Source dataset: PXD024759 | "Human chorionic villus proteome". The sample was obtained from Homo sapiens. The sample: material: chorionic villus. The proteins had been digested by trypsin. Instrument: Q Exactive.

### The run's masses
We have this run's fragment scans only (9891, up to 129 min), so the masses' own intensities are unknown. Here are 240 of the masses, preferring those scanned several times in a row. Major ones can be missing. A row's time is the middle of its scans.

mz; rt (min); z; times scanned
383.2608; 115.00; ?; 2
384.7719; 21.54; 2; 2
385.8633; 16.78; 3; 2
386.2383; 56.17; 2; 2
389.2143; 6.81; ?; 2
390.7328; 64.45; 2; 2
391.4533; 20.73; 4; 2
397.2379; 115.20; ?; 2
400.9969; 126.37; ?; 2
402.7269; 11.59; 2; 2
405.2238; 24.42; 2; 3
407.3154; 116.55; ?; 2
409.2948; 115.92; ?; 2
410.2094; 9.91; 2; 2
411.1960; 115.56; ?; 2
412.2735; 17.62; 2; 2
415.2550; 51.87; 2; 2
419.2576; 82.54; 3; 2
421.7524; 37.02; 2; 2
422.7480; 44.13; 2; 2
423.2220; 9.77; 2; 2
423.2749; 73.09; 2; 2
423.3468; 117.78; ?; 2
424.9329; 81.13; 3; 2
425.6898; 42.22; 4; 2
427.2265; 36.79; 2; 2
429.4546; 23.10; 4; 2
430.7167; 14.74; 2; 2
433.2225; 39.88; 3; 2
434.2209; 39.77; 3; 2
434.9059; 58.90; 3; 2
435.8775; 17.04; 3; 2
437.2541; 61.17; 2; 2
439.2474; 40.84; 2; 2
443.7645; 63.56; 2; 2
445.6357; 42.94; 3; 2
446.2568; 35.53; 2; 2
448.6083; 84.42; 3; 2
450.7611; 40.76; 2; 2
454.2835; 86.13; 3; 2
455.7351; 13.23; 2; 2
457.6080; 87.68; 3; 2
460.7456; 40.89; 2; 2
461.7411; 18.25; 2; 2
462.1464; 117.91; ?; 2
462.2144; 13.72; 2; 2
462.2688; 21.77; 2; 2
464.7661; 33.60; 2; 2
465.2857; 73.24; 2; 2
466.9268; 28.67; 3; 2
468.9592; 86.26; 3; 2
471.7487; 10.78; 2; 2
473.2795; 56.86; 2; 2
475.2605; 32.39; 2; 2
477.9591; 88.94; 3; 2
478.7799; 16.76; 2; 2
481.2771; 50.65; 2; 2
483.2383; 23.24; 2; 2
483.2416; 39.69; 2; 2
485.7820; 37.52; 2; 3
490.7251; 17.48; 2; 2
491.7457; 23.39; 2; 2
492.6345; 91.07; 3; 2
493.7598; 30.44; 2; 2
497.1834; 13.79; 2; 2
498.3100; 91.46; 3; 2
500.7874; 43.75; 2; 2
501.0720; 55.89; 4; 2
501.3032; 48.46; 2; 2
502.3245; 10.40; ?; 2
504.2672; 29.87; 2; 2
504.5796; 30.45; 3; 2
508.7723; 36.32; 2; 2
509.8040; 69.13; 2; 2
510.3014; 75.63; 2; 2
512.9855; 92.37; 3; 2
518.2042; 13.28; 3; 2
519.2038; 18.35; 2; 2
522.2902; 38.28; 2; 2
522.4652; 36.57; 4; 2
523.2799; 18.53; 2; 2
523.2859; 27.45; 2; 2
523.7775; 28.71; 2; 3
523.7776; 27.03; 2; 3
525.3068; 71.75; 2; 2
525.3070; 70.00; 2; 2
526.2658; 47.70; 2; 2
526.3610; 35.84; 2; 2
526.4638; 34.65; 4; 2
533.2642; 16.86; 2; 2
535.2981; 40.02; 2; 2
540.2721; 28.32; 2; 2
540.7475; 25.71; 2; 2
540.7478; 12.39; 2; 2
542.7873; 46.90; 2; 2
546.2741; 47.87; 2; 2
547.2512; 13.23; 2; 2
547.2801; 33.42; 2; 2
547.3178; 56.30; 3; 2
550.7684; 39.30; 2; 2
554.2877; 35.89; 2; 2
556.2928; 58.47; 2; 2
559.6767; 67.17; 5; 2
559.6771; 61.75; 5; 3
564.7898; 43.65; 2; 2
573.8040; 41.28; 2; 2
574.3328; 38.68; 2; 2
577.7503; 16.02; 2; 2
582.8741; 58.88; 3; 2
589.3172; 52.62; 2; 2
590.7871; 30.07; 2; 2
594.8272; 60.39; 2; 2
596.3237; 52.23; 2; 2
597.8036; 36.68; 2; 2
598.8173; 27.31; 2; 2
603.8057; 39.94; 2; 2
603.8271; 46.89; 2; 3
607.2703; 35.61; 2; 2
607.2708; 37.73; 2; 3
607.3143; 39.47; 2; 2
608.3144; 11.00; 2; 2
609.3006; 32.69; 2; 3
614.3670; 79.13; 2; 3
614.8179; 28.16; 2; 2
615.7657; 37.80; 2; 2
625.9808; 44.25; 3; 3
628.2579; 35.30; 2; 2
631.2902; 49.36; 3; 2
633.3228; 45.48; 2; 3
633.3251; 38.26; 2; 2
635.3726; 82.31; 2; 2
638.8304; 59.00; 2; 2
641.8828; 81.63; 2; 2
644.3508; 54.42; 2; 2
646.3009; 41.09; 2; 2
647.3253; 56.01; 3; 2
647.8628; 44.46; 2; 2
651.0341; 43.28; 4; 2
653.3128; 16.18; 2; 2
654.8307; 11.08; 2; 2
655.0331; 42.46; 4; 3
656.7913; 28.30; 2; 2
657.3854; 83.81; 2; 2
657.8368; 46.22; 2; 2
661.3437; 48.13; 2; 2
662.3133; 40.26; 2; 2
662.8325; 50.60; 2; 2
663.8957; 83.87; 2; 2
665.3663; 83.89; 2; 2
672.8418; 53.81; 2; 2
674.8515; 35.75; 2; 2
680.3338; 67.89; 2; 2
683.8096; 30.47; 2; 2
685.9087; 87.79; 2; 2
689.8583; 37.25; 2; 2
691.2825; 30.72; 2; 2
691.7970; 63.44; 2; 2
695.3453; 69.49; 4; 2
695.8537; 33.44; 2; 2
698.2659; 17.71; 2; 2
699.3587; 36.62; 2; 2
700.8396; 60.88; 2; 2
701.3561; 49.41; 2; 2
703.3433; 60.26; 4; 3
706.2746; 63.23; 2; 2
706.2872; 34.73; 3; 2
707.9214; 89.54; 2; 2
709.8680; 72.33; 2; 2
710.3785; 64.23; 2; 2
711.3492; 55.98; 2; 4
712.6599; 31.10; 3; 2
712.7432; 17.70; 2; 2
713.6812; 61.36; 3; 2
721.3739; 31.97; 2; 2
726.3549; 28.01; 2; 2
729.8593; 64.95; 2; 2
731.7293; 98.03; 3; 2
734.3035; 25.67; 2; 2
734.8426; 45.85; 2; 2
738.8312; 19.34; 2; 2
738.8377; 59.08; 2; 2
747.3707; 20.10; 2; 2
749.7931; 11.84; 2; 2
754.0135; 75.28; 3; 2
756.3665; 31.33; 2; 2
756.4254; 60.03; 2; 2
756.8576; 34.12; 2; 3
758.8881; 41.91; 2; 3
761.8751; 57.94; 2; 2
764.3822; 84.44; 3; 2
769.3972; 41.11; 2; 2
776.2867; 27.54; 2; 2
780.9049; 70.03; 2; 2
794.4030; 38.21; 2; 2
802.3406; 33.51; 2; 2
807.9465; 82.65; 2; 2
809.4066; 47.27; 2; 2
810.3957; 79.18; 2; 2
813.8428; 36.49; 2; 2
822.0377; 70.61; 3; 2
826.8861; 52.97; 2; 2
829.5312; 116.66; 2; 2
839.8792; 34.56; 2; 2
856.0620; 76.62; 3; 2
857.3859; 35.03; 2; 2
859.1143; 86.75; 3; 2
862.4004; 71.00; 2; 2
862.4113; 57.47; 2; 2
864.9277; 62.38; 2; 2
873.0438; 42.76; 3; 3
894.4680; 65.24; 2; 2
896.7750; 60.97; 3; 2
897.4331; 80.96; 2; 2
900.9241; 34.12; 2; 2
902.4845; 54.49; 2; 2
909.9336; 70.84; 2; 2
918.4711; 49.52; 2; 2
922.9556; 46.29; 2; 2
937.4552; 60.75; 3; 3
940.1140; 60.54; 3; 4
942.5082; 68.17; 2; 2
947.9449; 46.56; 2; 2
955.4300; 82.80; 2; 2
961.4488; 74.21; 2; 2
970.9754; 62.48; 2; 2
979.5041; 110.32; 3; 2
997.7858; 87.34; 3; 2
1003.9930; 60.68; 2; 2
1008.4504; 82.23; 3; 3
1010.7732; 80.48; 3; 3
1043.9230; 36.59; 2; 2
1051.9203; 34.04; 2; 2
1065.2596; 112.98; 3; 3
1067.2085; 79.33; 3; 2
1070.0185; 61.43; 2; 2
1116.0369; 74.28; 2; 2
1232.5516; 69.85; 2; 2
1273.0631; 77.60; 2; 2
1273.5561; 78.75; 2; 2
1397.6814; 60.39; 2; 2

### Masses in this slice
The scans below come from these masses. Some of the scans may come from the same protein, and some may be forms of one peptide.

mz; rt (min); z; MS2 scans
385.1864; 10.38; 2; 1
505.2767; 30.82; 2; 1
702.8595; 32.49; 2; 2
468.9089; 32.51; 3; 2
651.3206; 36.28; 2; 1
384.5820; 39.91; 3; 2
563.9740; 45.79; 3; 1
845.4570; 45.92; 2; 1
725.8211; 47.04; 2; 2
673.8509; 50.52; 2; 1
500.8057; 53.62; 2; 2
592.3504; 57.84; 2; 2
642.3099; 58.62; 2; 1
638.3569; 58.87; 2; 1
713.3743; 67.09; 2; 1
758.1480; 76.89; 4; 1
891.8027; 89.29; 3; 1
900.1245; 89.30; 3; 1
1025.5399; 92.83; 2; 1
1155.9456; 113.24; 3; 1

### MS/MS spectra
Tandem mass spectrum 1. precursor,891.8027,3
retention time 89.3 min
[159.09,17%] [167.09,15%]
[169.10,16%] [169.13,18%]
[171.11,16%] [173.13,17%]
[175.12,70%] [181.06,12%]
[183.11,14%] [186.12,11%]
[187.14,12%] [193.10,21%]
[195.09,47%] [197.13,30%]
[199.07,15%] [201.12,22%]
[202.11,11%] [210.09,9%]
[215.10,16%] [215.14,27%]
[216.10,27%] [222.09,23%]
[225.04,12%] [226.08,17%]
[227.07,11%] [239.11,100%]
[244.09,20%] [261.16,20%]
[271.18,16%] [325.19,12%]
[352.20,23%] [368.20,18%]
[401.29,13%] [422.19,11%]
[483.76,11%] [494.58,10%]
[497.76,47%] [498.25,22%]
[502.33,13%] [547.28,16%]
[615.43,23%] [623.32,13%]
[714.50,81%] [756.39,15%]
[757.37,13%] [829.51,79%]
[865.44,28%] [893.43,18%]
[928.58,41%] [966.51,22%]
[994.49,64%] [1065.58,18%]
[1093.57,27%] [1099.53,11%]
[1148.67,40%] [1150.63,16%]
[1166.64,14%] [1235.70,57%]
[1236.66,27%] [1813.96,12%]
Peak assignments: 175.12: y1 +R, 401.29: y3 +LL, 502.33: y4 +T, 615.43: y5 +L, 714.50: y6 +V, 829.51: y7 +D, 928.58: y8 +V, 1148.67: y10 +GY, 1235.70: y11 +S, 239.11: b2 +TH, 352.20: b3 +L, 623.32: b5 +DR, 865.44: b7 +LE, 994.49: b8 +E, 497.76: b8(2+), 1093.57: b9 +V, 547.28: b9(2+), 271.18: y2-17, 173.13: VT-28 internal, 183.11: VT-18 internal, 187.14: LT-28 internal, 197.13: LT-18 internal, 201.12: VT internal, 215.10: VD internal, 215.14: LT internal, 216.10: TN internal, 244.09: NE internal
Likeliest peptide: THLDRLEEVTNESGYVDVLTLLR isolated at M+1 (99%)

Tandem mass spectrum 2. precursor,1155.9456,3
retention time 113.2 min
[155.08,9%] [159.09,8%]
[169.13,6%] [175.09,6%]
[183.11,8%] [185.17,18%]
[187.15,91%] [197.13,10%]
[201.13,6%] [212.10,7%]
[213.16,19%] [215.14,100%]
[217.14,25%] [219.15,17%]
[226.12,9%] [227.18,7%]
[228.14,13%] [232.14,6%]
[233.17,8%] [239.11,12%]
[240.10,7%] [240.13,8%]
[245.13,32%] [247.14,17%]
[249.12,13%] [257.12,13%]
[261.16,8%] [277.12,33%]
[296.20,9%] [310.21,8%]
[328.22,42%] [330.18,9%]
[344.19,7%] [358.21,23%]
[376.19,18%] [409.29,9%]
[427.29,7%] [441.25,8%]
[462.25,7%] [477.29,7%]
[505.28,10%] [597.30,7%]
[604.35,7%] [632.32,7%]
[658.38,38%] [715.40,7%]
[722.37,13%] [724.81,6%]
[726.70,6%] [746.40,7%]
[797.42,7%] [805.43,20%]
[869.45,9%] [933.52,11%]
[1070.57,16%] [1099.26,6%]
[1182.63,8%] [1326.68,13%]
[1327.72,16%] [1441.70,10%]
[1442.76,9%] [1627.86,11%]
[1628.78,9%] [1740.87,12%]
Peak assignments: 232.14: y2 +GR, 722.37: y6, 215.14: b2 +TL, 328.22: b3 +L, 427.29: b4 +V, 805.43: y7-64, 197.13: b2-18, 310.21: b3-18, 409.29: b4-18, 187.15: a2, 358.21: PFL internal, 376.19: VFE internal, 505.28: PFLF internal, 604.35: PFLFV internal, 159.09: imm. W
Likeliest peptide: TLLVFEVQQPFLFVLWDQQHKFPVFM[Oxidation]GR (60%)

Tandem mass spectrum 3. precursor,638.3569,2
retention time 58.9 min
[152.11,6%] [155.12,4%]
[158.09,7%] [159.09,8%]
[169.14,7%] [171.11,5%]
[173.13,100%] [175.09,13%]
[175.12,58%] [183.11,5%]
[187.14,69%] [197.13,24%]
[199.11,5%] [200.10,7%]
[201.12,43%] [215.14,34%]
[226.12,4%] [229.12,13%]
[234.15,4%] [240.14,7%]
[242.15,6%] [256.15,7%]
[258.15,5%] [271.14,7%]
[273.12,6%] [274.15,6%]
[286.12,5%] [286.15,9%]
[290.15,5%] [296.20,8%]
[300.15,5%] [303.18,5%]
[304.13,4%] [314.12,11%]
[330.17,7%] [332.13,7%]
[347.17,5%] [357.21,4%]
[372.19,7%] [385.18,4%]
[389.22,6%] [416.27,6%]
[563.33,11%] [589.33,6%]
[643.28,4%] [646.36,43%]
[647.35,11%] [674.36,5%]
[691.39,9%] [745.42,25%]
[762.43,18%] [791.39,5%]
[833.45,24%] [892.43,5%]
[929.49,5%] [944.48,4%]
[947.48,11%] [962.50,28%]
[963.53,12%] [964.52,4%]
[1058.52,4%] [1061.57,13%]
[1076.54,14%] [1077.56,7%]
Peak assignments: 175.12: y1 +R, 303.18: y2 +Q, 416.27: y3 +I, 563.33: y4 +F, 691.39: y5 +Q, 762.43: y6 +A, 833.45: y7 +A, 962.50: y8 +E, 1061.57: y9 +V, 215.14: b2 +LT, 158.09: y1-17, 286.15: y2-17, 674.36: y5-17, 944.48: y8-18, 197.13: b2-18, 296.20: b3-18, 187.14: a2, 173.13: TV-28 internal, 183.11: TV-18 internal, 200.10: AQ internal, 201.12: TV internal, 229.12: VE internal, 242.15: IQ internal, 271.14: AAQ internal, 300.15: VEA internal, 330.17: TVE internal, 347.17: AQF internal, 389.22: QFI internal
Likeliest peptide: LTVEAAQFIQR (99%)

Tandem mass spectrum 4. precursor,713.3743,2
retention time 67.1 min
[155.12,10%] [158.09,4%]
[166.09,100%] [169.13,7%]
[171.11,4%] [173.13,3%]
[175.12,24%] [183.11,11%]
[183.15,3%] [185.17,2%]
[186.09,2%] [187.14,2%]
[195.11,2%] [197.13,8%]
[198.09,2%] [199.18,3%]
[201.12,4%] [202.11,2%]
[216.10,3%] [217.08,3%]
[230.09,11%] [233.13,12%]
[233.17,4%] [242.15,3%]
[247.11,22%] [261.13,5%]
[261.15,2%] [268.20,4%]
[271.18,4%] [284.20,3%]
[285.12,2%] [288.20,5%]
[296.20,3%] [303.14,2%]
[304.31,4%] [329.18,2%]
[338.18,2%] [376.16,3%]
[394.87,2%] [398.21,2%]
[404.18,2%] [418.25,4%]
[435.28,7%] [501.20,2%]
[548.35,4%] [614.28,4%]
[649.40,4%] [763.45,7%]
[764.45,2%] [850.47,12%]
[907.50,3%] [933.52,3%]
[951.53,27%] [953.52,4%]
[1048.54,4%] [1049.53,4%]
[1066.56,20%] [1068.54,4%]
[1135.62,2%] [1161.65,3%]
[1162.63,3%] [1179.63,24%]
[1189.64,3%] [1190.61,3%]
Peak assignments: 175.12: y1 +R, 288.20: y2 +L, 435.28: y3 +F, 548.35: y4 +L, 649.40: y5 +T, 763.45: y6 +N, 850.47: y7 +S, 951.53: y8 +T, 1066.56: y9 +D, 1179.63: y10 +L, 247.11: b2 +VM[Oxidation], 158.09: y1-17, 271.18: y2-17, 418.25: y3-17, 933.52: y8-18, 1048.54: y9-18, 1049.53: y9-17, 1161.65: y10-18, 1162.63: y10-17, 183.11: b2-64, 296.20: b3-64, 216.10: NT internal, 217.08: DT internal, 233.13: M[Oxidation]L-28 internal, 261.13: M[Oxidation]L internal, 329.18: NTL internal, 404.18: TSNT internal
Likeliest peptide: VM[Oxidation]LDTSNTLFLR (99%)

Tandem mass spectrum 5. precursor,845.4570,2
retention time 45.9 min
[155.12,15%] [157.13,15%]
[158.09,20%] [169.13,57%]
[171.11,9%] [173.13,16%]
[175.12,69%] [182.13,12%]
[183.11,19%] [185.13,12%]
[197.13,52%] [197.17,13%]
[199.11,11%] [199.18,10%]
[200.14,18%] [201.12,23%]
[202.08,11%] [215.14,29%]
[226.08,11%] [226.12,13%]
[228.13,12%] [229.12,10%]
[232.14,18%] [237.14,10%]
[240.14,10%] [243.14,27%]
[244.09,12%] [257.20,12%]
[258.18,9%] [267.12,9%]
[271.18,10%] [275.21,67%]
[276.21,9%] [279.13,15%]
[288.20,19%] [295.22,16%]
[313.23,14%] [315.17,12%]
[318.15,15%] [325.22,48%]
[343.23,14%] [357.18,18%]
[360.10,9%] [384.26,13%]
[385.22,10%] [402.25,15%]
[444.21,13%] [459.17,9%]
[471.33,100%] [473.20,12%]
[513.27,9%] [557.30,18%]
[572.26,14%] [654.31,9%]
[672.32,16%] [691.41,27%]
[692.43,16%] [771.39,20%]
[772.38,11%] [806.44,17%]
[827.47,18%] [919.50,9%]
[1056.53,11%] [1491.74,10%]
Peak assignments: 275.21: y2 +KK, 471.33: y4 +PV, 691.41: y6 +GY, 806.44: y7 +D, 200.14: b2 +KA, 313.23: b3 +L, 557.30: b5 +ED, 672.32: b6 +D, 771.39: b7 +V, 1056.53: b10 +IDG, 258.18: y2-17, 182.13: b2-18, 183.11: b2-17, 295.22: b3-18, 654.31: b6-18, 318.15: GYP internal, 325.22: PVK internal, 360.10: EDD internal, 459.17: EDDV internal
Likeliest peptide: KALEDDVIDGYPVKK (99%)

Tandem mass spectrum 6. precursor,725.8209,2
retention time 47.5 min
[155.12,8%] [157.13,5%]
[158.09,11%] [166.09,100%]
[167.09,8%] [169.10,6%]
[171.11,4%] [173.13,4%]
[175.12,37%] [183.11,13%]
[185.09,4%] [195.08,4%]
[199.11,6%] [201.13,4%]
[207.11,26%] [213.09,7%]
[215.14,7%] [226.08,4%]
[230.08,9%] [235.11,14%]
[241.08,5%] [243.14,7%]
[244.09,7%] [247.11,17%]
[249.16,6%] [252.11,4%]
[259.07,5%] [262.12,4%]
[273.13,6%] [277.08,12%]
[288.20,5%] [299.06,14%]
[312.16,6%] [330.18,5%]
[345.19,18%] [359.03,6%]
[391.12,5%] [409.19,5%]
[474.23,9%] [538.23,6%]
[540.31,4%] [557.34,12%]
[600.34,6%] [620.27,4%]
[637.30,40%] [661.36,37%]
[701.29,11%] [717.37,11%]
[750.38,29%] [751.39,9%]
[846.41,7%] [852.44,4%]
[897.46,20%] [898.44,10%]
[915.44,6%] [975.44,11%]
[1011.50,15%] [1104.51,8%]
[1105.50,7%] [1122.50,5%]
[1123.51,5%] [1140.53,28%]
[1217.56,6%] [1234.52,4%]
Peak assignments: 175.12: y1 +R, 409.19: y3 +SM[Oxidation], 538.23: y4 +E, 701.29: y5 +Y, 247.11: b2 +VM[Oxidation], 158.09: y1-17, 345.19: y3-64, 474.23: y4-64, 750.38: y6-64, 1140.53: y9-64, 183.11: b2-64
Likeliest peptide: VM[Oxidation]ENFIYESM[Oxidation]R (90%)

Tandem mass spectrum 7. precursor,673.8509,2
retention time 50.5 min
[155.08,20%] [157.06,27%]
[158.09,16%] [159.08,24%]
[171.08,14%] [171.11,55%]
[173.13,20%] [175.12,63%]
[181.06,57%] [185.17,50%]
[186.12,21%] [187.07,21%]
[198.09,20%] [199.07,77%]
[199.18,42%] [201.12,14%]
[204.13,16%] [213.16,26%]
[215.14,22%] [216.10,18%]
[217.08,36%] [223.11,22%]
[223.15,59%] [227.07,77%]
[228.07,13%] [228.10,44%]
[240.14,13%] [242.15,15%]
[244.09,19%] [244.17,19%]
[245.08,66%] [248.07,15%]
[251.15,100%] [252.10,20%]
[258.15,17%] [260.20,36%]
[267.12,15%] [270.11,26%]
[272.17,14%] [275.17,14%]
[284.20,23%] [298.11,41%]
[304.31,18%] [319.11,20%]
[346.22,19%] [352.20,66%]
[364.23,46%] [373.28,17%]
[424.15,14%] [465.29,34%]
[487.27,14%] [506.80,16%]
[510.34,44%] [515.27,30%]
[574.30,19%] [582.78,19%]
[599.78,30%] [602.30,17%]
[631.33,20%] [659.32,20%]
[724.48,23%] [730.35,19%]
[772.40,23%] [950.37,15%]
Peak assignments: 260.20: y2 +IK, 373.28: y3 +I, 510.34: y4 +H, 724.48: y6 +TL, 245.08: b2 +ED, 227.07: b2-18, 298.11: b3-18, 217.08: a2
Likeliest peptide: EDAGSYTLHIIK (90%)

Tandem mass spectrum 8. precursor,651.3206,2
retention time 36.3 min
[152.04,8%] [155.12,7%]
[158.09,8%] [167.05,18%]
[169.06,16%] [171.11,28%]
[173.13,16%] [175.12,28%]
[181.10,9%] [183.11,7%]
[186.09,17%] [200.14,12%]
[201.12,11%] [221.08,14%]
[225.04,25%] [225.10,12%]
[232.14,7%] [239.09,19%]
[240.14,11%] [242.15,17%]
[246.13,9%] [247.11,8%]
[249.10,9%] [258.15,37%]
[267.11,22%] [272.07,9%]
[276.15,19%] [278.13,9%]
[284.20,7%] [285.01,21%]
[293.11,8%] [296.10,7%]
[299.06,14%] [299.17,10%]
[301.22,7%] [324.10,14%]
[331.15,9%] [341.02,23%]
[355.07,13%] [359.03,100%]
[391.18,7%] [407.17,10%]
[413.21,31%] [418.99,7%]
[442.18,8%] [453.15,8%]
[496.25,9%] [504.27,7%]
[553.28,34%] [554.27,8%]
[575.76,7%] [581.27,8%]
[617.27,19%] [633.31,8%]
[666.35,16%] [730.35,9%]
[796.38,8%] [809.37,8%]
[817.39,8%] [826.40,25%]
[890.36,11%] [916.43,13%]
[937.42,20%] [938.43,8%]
Peak assignments: 276.15: y2 +EK, 413.21: y3 +H, 617.27: y5 +GM[Oxidation], 730.35: y6 +I, 171.11: b2 +LG, 284.20: b3 +L, 258.15: y2-18, 496.25: y4-64, 666.35: y6-64, 554.27: b5-18
Likeliest peptide: LGLQC[Carbamidomethyl]IGM[Oxidation]HEK (99%)

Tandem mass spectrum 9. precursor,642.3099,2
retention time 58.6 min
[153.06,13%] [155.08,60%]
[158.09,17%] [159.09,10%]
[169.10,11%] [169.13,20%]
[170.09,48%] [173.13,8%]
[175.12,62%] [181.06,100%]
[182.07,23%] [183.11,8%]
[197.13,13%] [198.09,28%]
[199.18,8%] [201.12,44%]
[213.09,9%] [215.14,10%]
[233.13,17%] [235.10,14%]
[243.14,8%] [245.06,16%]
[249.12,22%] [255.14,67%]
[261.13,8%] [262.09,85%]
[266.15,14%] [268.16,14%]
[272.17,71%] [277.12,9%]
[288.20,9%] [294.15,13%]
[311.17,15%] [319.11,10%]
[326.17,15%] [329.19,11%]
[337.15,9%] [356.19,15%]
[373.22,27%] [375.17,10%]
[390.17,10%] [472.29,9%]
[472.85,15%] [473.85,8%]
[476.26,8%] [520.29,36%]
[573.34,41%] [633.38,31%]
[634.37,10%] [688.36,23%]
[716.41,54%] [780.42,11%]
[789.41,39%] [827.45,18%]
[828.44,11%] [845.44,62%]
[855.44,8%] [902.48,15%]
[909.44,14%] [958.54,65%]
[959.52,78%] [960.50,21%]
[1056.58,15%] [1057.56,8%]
Peak assignments: 175.12: y1 +R, 272.17: y2 +P, 373.22: y3 +T, 520.29: y4 +F, 633.38: y5 +I, 780.42: y6 +M[Oxidation], 909.44: y7 +E, 262.09: b2 +NM[Oxidation], 375.17: b3 +L, 158.09: y1-17, 255.14: y2-17, 356.19: y3-17, 716.41: y6-64, 958.54: y8-64, 198.09: b2-64, 245.06: b2-17, 311.17: b3-64, 390.17: M[Oxidation]LE internal
Likeliest peptide: NM[Oxidation]LEM[Oxidation]IFTPR (99%)

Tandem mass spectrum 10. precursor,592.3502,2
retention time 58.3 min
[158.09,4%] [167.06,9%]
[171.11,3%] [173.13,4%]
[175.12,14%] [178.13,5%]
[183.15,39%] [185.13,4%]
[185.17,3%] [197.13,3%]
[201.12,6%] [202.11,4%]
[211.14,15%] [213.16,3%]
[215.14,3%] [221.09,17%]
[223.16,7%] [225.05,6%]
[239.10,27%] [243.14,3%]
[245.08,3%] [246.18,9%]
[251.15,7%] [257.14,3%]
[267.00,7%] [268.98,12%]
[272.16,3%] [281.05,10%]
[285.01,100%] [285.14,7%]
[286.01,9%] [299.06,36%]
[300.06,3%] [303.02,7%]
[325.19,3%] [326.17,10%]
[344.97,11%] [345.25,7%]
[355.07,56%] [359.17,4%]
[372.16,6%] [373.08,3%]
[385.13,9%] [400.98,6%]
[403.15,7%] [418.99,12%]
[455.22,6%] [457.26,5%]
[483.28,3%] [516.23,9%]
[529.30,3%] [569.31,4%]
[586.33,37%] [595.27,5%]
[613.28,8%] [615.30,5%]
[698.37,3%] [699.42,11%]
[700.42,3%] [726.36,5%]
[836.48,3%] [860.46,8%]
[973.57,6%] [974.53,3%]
Peak assignments: 246.18: y2 +VK, 345.25: y3 +V, 860.46: y8, 973.57: y9 +L, 211.14: b2 +IP, 726.36: b7, 183.15: a2, 698.37: a7
Likeliest peptide: IPLDESAIVVK (90%)

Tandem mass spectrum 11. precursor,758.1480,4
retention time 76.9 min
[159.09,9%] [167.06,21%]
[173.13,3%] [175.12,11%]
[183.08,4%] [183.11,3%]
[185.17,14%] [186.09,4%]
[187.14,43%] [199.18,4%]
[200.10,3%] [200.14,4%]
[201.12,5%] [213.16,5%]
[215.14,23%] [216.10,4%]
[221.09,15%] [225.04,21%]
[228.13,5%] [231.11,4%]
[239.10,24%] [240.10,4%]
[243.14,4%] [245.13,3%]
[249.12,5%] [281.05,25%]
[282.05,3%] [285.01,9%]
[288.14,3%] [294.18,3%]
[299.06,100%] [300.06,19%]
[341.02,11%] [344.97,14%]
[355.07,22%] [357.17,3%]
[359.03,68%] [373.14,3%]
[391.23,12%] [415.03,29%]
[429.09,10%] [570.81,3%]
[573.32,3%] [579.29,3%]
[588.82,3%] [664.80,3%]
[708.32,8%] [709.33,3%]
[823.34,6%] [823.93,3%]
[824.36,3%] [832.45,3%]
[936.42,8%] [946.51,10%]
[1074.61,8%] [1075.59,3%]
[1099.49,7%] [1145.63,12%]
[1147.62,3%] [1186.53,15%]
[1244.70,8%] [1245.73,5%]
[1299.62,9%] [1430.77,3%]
Peak assignments: 175.12: y1 +R, 946.51: y8, 1074.61: y9 +K, 1145.63: y10 +A, 573.32: y10(2+), 1244.70: y11 +V, 1430.77: y12 +W, 823.93: y14(2+) +N[Deamidated]T, 213.16: b2 +VL, 185.17: a2, 159.09: imm. W
Likeliest peptide: VLSNNSDANLELIN[Deamidated]TWVAKNTNNKISR (55%); alternatively VLSNNSDAN[Deamidated]LELINTWVAKNTNNKISR (10%); alternatively VLSNN[Deamidated]SDANLELINTWVAKNTNNKISR (10%); alternatively VLSN[Deamidated]NSDANLELINTWVAKNTNNKISR (10%)
The doubt is over which residue is modified.

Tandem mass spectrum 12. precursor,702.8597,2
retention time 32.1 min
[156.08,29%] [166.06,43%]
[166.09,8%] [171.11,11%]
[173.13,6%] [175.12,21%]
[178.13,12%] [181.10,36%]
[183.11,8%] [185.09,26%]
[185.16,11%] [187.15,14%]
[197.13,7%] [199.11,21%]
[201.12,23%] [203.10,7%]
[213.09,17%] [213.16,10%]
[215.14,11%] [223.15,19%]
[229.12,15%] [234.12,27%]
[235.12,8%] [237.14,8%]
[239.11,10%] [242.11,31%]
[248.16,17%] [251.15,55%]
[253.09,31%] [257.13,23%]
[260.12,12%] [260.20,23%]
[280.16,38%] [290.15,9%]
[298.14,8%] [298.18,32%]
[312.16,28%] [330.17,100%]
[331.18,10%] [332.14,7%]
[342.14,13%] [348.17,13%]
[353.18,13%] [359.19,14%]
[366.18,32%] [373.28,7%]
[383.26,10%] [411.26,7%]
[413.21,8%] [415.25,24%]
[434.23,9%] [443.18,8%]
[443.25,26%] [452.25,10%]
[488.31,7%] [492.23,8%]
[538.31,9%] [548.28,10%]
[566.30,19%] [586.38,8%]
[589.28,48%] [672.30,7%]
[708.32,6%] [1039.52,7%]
Peak assignments: 248.16: y2 +TK, 492.23: y4 +DE, 589.28: y5 +P, 1039.52: y9, 251.15: b2 +IH, 366.18: b3 +D, 566.30: b5 +LS, 359.19: y3-18, 708.32: y6-18, 348.17: b3-18, 548.28: b5-18, 223.15: a2, 443.18: PDET internal
Likeliest peptide: IHDLSLHPDETK (99%)

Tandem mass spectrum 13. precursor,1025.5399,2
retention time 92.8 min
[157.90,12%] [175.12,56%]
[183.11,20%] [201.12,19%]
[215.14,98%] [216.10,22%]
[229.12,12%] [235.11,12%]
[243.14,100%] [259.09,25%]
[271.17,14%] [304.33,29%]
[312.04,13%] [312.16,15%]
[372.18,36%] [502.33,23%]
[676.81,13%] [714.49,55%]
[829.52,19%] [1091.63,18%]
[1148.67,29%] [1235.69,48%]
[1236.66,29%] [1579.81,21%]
Peak assignments: 175.12: y1 +R, 502.33: y4 +TLL, 714.49: y6 +VL, 829.52: y7 +D, 1091.63: y9 +YV, 1148.67: y10 +G, 1235.69: y11 +S, 1579.81: y14 +TNE, 243.14: b2 +LE, 372.18: b3 +E, 271.17: y2-17, 215.14: a2, 183.11: VT-18 internal, 201.12: VT internal, 216.10: TN internal, 229.12: EV internal, 259.09: EE internal
Likeliest peptide: LEEVTNESGYVDVLTLLR (99%)

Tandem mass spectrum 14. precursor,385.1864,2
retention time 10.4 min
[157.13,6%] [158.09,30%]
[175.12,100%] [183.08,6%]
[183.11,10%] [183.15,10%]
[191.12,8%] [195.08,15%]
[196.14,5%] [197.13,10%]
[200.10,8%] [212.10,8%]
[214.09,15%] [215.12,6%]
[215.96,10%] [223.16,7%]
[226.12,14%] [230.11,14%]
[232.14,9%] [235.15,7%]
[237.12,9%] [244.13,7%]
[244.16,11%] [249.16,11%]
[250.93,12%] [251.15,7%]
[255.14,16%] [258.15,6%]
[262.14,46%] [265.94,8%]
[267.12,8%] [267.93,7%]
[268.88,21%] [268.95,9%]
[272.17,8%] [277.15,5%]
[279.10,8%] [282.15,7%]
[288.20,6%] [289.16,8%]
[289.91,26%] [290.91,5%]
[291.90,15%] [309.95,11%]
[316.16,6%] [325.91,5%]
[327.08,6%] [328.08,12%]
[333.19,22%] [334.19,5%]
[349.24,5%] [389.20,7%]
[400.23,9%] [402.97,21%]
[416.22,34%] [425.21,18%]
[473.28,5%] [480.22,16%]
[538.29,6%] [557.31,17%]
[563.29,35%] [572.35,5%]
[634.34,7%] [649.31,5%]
Peak assignments: 175.12: y1 +R, 232.14: y2 +G, 333.19: y3 +T, 480.22: y4 +M[Oxidation], 158.09: y1-17, 215.12: y2-17, 316.16: y3-17, 416.22: y4-64, 563.29: y5-64
Likeliest peptide: AAFM[Oxidation]TGR (95%)

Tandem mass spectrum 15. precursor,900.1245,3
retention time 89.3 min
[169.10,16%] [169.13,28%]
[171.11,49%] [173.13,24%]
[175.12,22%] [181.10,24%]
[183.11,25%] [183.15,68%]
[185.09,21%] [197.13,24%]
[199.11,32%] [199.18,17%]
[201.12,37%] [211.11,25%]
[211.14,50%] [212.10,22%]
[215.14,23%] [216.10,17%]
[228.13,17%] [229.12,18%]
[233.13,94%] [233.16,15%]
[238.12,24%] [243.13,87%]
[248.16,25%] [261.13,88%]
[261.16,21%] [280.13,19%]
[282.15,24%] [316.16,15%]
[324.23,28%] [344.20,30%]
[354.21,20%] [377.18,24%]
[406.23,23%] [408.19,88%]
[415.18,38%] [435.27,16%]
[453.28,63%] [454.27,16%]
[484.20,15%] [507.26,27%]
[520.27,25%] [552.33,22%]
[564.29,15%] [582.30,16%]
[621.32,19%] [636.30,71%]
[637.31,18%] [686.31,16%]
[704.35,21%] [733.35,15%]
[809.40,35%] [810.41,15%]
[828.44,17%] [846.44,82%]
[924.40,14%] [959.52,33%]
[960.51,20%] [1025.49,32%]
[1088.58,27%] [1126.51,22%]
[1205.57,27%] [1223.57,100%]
Peak assignments: 248.16: y2 +TK, 406.23: y4 +SA, 520.27: y5 +N, 621.32: y6 +T, 809.40: y8 +ST, 1025.49: y10 +TN[Deamidated], 1126.51: y11 +T, 1223.57: y12 +P, 261.13: b2 +M[Oxidation]L, 408.19: b3 +F, 507.26: b4 +V, 636.30: b5 +E, 733.35: b6 +P, 846.44: b7 +I, 959.52: b8 +L, 1088.58: b9 +E, 704.35: y7-18, 1205.57: y12-18, 197.13: b2-64, 344.20: b3-64, 828.44: b7-18, 233.13: a2, 171.11: PT-28 internal, 173.13: SL-28 internal, 181.10: PT-18 internal, 183.11: SL-18 internal, 183.15: PI-28 internal, 199.11: PT internal, 201.12: SL internal, 211.11: VE-18 internal, 211.14: PI internal, 215.14: LE-28 internal, 216.10: TN internal, 229.12: VE internal, 243.13: LE internal, 261.16: LF internal, 324.23: PIL internal, 415.18: PTTN[Deamidated] internal
Likeliest peptide: M[Oxidation]LFVEPILEVSSLPTTN[Deamidated]STTNSATK isolated at M+1 (90%)

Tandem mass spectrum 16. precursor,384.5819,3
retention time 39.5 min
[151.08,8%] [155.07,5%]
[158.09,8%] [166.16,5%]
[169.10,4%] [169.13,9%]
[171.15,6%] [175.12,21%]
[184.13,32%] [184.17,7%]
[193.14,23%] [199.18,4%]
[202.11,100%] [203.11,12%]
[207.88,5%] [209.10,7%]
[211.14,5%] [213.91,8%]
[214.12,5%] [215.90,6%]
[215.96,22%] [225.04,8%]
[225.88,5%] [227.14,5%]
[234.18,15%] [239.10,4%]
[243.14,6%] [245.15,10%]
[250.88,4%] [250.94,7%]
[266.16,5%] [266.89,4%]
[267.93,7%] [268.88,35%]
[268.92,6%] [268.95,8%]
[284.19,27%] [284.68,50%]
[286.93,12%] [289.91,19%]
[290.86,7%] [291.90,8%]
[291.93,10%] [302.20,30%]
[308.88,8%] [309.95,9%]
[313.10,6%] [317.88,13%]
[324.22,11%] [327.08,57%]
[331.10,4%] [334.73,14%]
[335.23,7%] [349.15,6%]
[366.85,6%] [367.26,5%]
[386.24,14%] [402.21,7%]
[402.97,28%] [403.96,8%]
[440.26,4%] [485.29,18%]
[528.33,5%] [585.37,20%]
Peak assignments: nothing assigned
Likeliest peptide: unknown

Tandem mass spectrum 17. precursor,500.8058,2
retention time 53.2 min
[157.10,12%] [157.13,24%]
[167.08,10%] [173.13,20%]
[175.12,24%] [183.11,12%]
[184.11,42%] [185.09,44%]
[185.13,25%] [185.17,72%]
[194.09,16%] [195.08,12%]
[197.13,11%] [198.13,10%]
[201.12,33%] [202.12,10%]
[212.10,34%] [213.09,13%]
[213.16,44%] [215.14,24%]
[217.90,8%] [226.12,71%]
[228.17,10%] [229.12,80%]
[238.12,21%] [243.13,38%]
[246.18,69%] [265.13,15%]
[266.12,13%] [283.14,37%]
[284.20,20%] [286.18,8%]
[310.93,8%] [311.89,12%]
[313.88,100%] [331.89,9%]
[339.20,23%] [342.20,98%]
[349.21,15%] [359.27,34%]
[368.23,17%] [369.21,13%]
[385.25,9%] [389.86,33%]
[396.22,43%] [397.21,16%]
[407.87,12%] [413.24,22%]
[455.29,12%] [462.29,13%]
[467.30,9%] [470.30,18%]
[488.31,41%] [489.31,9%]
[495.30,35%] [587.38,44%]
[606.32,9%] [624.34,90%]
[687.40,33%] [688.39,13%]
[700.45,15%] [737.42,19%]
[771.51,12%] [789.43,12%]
Peak assignments: 349.21: y3 +TTK, 462.29: y4 +I, 687.40: y6 +PQ, 201.12: b2 +LS, 183.11: b2-18, 173.13: a2
Likeliest peptide: LSIPQITTK (80%)

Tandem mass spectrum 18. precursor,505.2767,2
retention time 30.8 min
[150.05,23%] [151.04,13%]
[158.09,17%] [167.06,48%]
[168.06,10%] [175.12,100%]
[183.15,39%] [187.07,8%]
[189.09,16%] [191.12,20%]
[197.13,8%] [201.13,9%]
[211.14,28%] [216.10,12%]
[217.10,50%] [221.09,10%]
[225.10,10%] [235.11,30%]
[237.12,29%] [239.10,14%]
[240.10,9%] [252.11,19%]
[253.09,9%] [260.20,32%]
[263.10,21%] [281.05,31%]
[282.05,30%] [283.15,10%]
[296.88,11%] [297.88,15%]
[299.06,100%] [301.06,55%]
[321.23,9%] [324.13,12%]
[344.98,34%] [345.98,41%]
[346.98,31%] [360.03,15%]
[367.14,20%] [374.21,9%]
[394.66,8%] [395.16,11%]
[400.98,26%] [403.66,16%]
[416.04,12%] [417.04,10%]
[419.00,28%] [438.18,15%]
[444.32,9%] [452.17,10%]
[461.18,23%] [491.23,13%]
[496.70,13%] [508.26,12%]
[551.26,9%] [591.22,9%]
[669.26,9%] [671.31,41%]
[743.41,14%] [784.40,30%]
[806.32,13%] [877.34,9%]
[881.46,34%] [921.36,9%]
Peak assignments: 175.12: y1 +R, 508.26: y4 +FAD, 784.40: y6 +LY, 881.46: y7 +P, 158.09: y1-17, 491.23: y4-17, 321.23: b3-18
Likeliest peptide: KPLYFADR (99%)

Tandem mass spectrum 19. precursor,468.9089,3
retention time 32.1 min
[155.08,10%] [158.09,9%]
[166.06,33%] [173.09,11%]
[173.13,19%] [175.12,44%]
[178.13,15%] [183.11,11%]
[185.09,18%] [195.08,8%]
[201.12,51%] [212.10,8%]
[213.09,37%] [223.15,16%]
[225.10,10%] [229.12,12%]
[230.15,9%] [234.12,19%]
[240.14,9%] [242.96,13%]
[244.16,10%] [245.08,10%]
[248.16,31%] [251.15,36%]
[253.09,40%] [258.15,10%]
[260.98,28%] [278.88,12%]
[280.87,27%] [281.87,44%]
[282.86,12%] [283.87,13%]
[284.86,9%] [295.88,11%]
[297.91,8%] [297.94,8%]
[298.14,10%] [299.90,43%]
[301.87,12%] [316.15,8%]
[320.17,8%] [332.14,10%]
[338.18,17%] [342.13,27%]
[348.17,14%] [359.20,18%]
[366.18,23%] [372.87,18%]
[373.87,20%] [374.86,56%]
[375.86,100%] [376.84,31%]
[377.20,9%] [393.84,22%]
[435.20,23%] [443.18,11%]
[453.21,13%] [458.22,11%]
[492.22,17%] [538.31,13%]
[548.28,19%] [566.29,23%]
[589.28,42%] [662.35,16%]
Same neutral mass as scan 12, at another charge and at about the same time. Shared peaks include scan 12's b2, b3, b5, y2, y4 and y5.
Peak assignments: 248.16: y2 +TK, 377.20: y3 +E, 492.22: y4 +D, 589.28: y5 +P, 251.15: b2 +IH, 366.18: b3 +D, 240.14: b4(2+) +L, 566.29: b5 +S, 230.15: y2-18, 359.20: y3-18, 348.17: b3-18, 548.28: b5-18, 223.15: a2, 338.18: a3, 298.14: DLS-18 internal, 316.15: DLS internal, 342.13: PDE internal, 443.18: PDET internal, 453.21: HDLS internal
Likeliest peptide: IHDLSLHPDETK (99%)

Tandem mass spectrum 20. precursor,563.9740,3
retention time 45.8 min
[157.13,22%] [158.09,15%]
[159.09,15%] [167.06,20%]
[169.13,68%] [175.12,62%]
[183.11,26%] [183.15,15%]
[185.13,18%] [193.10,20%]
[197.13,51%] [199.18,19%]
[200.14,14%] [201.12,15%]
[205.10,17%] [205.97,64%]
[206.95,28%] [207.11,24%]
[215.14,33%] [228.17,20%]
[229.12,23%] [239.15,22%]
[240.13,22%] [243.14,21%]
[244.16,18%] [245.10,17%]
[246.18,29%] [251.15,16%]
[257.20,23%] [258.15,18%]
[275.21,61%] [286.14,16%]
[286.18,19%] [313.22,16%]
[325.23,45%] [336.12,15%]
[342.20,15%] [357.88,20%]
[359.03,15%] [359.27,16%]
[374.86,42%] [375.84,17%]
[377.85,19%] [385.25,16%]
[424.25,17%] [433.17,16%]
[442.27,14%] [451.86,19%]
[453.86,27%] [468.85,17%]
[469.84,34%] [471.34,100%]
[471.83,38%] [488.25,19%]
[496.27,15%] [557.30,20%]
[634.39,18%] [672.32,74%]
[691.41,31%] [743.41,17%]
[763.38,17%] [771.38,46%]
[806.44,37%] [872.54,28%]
The same neutral mass as scan 5, at another charge and at about the same time. Shared peaks include that scan's b3, b5, b6, b7, y2, y4, y6 and y7.
Peak assignments: 275.21: y2 +KK, 471.34: y4 +PV, 634.39: y5 +Y, 691.41: y6 +G, 806.44: y7 +D, 200.14: b2 +KA, 313.22: b3 +L, 442.27: b4 +E, 557.30: b5 +D, 672.32: b6 +D, 771.38: b7 +V, 257.20: y2-18, 183.11: b2-17, 424.25: b4-18, 286.14: IDG internal, 325.23: PVK internal, 336.12: DGY internal, 433.17: DGYP internal
Likeliest peptide: KALEDDVIDGYPVKK (99%)

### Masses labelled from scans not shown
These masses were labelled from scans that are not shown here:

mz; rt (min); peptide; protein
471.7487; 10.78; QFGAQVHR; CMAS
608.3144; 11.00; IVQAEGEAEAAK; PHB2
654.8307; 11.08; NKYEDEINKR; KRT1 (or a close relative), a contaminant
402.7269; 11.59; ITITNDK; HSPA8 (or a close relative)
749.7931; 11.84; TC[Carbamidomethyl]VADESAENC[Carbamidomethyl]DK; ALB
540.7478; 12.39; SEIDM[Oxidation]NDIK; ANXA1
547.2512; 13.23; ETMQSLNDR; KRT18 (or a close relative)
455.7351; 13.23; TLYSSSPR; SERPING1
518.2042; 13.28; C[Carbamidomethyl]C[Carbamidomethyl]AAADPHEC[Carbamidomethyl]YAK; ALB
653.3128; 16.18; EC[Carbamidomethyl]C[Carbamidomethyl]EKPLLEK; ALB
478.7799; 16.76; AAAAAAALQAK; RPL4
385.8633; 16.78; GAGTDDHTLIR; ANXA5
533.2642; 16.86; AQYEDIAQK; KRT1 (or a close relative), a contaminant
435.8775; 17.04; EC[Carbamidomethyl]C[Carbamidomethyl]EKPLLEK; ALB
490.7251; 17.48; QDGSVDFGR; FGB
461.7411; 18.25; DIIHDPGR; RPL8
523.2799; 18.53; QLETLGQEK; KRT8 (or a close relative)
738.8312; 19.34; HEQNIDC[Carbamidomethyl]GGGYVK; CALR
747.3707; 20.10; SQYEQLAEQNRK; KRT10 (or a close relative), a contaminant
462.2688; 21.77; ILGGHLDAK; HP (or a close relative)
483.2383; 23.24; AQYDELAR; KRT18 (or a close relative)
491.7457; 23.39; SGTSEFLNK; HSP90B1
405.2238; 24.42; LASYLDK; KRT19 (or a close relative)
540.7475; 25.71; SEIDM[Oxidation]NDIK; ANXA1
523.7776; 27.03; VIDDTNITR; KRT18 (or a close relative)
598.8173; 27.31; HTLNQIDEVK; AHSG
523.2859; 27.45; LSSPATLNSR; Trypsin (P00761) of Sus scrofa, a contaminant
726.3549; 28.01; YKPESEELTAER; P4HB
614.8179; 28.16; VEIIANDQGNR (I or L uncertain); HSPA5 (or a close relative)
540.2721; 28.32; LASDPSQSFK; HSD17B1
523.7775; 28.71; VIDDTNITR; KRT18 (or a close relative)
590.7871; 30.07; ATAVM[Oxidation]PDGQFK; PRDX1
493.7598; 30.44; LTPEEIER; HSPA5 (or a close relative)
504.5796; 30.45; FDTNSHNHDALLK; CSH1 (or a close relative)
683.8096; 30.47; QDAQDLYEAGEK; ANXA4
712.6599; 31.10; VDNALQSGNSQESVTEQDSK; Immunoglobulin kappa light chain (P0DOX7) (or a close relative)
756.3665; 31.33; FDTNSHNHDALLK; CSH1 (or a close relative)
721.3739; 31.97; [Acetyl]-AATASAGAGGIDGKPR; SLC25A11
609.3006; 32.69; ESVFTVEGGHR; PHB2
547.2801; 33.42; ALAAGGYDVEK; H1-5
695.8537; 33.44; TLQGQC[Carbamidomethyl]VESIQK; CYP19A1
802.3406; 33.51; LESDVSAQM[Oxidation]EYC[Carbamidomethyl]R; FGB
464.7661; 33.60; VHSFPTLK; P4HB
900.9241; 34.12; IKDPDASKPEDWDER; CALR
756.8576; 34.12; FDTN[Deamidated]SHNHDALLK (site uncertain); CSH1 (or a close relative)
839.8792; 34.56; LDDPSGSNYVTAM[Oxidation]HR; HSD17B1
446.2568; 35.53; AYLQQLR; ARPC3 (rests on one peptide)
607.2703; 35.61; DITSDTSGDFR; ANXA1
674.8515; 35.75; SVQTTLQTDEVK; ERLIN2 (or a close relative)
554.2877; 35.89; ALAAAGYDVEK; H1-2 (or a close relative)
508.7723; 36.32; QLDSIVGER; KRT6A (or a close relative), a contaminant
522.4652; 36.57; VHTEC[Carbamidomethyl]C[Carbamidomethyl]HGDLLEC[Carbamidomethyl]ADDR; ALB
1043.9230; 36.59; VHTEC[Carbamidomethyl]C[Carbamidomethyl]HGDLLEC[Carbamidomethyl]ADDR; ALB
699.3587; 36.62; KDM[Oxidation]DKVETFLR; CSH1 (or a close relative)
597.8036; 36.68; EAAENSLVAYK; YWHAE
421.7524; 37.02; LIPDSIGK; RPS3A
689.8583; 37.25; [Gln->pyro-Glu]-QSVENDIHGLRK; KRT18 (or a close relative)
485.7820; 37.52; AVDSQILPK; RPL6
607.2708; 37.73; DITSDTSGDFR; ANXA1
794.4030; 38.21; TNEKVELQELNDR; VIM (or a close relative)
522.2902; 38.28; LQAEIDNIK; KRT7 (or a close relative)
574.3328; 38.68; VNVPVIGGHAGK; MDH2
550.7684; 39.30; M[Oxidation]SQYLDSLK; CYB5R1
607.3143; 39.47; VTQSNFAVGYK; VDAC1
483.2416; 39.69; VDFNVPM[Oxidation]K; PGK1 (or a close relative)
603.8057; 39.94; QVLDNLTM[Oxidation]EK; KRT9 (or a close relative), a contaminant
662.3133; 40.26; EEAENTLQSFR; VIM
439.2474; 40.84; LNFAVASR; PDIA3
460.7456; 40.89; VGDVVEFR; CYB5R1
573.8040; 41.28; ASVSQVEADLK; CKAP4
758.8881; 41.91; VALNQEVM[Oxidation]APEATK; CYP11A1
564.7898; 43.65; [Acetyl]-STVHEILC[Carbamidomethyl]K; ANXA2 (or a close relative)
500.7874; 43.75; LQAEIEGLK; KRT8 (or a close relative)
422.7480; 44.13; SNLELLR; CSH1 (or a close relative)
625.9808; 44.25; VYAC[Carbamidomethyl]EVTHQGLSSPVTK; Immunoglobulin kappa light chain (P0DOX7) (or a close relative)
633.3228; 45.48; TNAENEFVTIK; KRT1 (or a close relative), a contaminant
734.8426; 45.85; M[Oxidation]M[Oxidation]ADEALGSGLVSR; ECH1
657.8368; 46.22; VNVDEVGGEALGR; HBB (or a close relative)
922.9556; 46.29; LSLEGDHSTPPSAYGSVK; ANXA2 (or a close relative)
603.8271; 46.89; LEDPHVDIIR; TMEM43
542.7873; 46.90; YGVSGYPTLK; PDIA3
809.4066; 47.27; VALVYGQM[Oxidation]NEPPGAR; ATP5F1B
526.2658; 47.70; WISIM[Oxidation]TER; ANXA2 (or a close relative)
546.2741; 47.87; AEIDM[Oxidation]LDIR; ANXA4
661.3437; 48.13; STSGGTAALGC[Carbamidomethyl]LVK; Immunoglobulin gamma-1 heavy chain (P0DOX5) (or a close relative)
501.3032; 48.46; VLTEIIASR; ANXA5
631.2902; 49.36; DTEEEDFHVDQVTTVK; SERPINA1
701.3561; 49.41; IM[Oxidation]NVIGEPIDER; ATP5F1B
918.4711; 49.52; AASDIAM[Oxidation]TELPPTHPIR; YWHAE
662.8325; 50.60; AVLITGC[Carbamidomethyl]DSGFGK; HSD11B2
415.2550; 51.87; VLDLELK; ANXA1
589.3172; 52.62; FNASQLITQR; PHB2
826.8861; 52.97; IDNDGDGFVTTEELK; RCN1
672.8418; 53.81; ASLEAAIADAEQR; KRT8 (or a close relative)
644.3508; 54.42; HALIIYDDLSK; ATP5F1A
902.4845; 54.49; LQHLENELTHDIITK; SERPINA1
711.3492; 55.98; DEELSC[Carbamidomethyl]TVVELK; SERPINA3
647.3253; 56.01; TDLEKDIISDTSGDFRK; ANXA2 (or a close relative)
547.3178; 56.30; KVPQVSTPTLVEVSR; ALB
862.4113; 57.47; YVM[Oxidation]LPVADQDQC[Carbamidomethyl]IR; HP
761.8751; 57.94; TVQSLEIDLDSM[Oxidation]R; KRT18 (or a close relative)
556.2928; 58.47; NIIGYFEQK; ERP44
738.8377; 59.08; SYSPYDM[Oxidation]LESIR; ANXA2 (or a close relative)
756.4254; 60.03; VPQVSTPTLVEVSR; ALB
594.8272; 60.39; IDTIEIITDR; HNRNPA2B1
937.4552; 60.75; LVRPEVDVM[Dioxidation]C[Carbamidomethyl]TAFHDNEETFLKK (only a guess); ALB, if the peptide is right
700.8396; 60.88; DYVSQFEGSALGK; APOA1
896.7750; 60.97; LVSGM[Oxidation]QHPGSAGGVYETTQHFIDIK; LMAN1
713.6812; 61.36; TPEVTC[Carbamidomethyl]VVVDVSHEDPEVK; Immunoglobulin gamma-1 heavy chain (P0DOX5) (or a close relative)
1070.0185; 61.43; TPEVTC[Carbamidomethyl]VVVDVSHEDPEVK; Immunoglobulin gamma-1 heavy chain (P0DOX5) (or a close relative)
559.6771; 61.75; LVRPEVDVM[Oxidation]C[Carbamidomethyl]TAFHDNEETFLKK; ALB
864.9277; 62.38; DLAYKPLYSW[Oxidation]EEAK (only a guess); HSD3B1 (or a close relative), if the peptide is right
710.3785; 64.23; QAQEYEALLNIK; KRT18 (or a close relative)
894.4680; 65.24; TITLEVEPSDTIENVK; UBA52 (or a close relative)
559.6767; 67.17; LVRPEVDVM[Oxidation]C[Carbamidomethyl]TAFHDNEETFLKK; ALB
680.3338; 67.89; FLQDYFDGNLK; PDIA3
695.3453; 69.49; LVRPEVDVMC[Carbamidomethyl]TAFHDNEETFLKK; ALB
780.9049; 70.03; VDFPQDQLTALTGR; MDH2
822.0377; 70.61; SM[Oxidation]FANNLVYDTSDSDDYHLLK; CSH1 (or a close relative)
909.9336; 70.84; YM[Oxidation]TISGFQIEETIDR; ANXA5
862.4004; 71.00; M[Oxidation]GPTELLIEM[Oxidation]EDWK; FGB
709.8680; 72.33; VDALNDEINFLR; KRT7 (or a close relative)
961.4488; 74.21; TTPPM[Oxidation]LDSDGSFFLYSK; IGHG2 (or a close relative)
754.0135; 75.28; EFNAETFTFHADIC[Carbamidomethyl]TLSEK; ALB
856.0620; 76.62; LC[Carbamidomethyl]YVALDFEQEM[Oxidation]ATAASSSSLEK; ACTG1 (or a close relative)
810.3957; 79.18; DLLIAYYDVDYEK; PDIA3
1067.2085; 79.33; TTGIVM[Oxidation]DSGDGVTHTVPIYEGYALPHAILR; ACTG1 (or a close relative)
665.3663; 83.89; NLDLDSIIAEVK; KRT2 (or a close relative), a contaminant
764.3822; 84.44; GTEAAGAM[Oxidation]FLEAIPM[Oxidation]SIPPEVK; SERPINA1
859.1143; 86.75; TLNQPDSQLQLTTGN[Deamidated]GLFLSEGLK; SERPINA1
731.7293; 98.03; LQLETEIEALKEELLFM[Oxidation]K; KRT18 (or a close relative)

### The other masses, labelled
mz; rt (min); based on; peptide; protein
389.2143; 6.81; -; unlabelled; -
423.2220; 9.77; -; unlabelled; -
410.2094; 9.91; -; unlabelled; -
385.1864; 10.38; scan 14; AAFM[Oxidation]TGR; STS
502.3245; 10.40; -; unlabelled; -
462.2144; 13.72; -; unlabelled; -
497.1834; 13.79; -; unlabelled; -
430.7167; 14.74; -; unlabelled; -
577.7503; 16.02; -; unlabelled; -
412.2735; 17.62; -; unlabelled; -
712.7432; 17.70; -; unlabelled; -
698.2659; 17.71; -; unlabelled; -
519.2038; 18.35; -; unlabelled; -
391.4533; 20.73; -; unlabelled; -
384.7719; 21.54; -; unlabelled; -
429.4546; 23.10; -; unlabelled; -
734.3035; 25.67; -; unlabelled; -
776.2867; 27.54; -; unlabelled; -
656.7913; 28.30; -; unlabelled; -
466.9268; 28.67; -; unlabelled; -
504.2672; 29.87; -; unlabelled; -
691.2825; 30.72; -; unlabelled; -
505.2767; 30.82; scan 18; KPLYFADR; ANXA2
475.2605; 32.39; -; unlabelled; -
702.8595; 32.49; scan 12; IHDLSLHPDETK; CYP19A1
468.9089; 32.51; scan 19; IHDLSLHPDETK; CYP19A1
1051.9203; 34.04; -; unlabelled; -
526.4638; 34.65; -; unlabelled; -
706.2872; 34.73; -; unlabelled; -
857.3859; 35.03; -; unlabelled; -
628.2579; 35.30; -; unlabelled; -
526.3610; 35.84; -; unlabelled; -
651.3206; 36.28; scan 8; LGLQC[Carbamidomethyl]IGM[Oxidation]HEK; CYP19A1
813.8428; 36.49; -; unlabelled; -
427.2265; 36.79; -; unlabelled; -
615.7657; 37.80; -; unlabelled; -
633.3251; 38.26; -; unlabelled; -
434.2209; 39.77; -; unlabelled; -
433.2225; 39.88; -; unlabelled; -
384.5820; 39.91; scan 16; unlabelled; -
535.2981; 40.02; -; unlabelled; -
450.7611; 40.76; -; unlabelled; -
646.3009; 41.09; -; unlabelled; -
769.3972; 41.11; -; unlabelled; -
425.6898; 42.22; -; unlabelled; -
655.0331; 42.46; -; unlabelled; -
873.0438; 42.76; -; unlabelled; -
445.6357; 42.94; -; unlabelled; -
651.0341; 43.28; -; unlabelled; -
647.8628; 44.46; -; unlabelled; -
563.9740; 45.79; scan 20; KALEDDVIDGYPVKK; CYP19A1
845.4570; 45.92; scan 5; KALEDDVIDGYPVKK; CYP19A1
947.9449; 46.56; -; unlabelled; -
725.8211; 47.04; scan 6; VM[Oxidation]ENFIYESM[Oxidation]R; CYP19A1
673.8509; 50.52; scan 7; EDAGSYTLHIIK; PSG4 (or a close relative)
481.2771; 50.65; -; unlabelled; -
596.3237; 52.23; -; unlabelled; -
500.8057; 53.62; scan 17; LSIPQITTK (uncertain); PSG4 (or a close relative), if the peptide is right
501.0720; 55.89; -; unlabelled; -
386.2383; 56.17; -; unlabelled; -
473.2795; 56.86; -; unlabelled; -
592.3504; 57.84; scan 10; IPLDESAIVVK; CYP19A1
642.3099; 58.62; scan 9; NM[Oxidation]LEM[Oxidation]IFTPR; CYP19A1
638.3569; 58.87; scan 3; LTVEAAQFIQR; STS
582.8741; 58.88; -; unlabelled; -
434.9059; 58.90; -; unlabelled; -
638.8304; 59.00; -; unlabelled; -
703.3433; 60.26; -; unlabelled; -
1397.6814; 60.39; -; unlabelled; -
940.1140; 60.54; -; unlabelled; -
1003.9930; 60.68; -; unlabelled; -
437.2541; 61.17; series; probably an ethoxylated polymer, in a series 44.026 Da apart in neutral mass; -
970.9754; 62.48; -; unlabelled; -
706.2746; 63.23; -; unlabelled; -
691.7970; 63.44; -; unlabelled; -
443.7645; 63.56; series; probably an ethoxylated polymer, in a series 44.026 Da apart in neutral mass; -
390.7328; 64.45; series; probably an ethoxylated polymer, in a series 44.026 Da apart in neutral mass; -
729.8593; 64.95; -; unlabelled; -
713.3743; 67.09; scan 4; VM[Oxidation]LDTSNTLFLR; CYP19A1
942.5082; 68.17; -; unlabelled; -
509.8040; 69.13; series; probably an ethoxylated polymer, in a series 44.026 Da apart in neutral mass; -
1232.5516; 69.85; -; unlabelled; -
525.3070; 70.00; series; probably an ethoxylated polymer, in a series 44.026 Da apart in neutral mass; -
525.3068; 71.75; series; probably an ethoxylated polymer, in a series 44.026 Da apart in neutral mass; -
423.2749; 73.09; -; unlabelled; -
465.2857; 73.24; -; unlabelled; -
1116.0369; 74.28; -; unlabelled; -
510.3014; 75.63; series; probably an ethoxylated polymer, in a series 44.026 Da apart in neutral mass; -
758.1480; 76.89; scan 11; VLSNNSDANLELIN[Deamidated]TWVAKNTNNKISR (site uncertain); SERPING1
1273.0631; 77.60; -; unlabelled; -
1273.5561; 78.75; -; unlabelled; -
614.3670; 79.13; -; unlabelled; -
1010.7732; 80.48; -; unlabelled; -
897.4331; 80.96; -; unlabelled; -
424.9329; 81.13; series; probably an ethoxylated polymer, in a series 44.026 Da apart in neutral mass; -
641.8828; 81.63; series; probably an ethoxylated polymer, in a series 44.026 Da apart in neutral mass; -
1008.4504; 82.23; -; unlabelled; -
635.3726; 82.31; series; probably an ethoxylated polymer, in a series 44.026 Da apart in neutral mass; -
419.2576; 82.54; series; probably an ethoxylated polymer, in a series 44.026 Da apart in neutral mass; -
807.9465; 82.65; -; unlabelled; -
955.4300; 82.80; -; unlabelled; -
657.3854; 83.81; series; probably an ethoxylated polymer, in a series 44.026 Da apart in neutral mass; -
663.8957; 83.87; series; probably an ethoxylated polymer, in a series 44.026 Da apart in neutral mass; -
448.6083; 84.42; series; probably an ethoxylated polymer, in a series 44.026 Da apart in neutral mass; -
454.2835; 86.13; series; probably an ethoxylated polymer, in a series 44.026 Da apart in neutral mass; -
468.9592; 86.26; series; probably an ethoxylated polymer, in a series 44.026 Da apart in neutral mass; -
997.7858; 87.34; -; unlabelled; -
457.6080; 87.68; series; probably an ethoxylated polymer, in a series 44.026 Da apart in neutral mass; -
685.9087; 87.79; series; probably an ethoxylated polymer, in a series 44.026 Da apart in neutral mass; -
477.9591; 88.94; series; probably an ethoxylated polymer, in a series 44.026 Da apart in neutral mass; -
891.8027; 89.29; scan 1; THLDRLEEVTNESGYVDVLTLLR isolated at M+1; CYP19A1
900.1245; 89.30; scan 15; M[Oxidation]LFVEPILEVSSLPTTN[Deamidated]STTNSATK isolated at M+1; SERPING1
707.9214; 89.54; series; probably an ethoxylated polymer, in a series 44.026 Da apart in neutral mass; -
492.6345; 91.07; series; probably an ethoxylated polymer, in a series 44.026 Da apart in neutral mass; -
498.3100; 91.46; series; probably an ethoxylated polymer, in a series 44.026 Da apart in neutral mass; -
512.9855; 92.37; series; probably an ethoxylated polymer, in a series 44.026 Da apart in neutral mass; -
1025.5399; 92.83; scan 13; LEEVTNESGYVDVLTLLR; CYP19A1
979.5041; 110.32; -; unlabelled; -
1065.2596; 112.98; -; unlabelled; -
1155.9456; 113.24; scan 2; TLLVFEVQQPFLFVLWDQQHKFPVFM[Oxidation]GR (uncertain); SERPING1, if the peptide is right
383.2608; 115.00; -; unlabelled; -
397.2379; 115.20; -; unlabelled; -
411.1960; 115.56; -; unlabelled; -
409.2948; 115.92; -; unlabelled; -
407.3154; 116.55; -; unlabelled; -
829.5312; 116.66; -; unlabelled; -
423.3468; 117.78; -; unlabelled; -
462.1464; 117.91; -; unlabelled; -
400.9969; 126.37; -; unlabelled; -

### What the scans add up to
- Scans 1, 4, 5, 6, 8, 9, 10, 12, 13, 19 and 20: 9 peptides of Aromatase (CYP19A1, P11511). These scans cover residues 120-130, 170-192, 194-216, 355-365, 376-390 and 474-495 of its 503 residues.
- Scans 3 and 14: 2 peptides of Steryl-sulfatase (STS, P08842). These scans cover residues 80-86 and 264-274 of its 583 residues.
- Scans 11 and 15: 2 peptides of Plasma protease C1 inhibitor (SERPING1, P05155). These scans cover residues 53-77 and 250-276 of its 500 residues. Scan 2 may belong here too.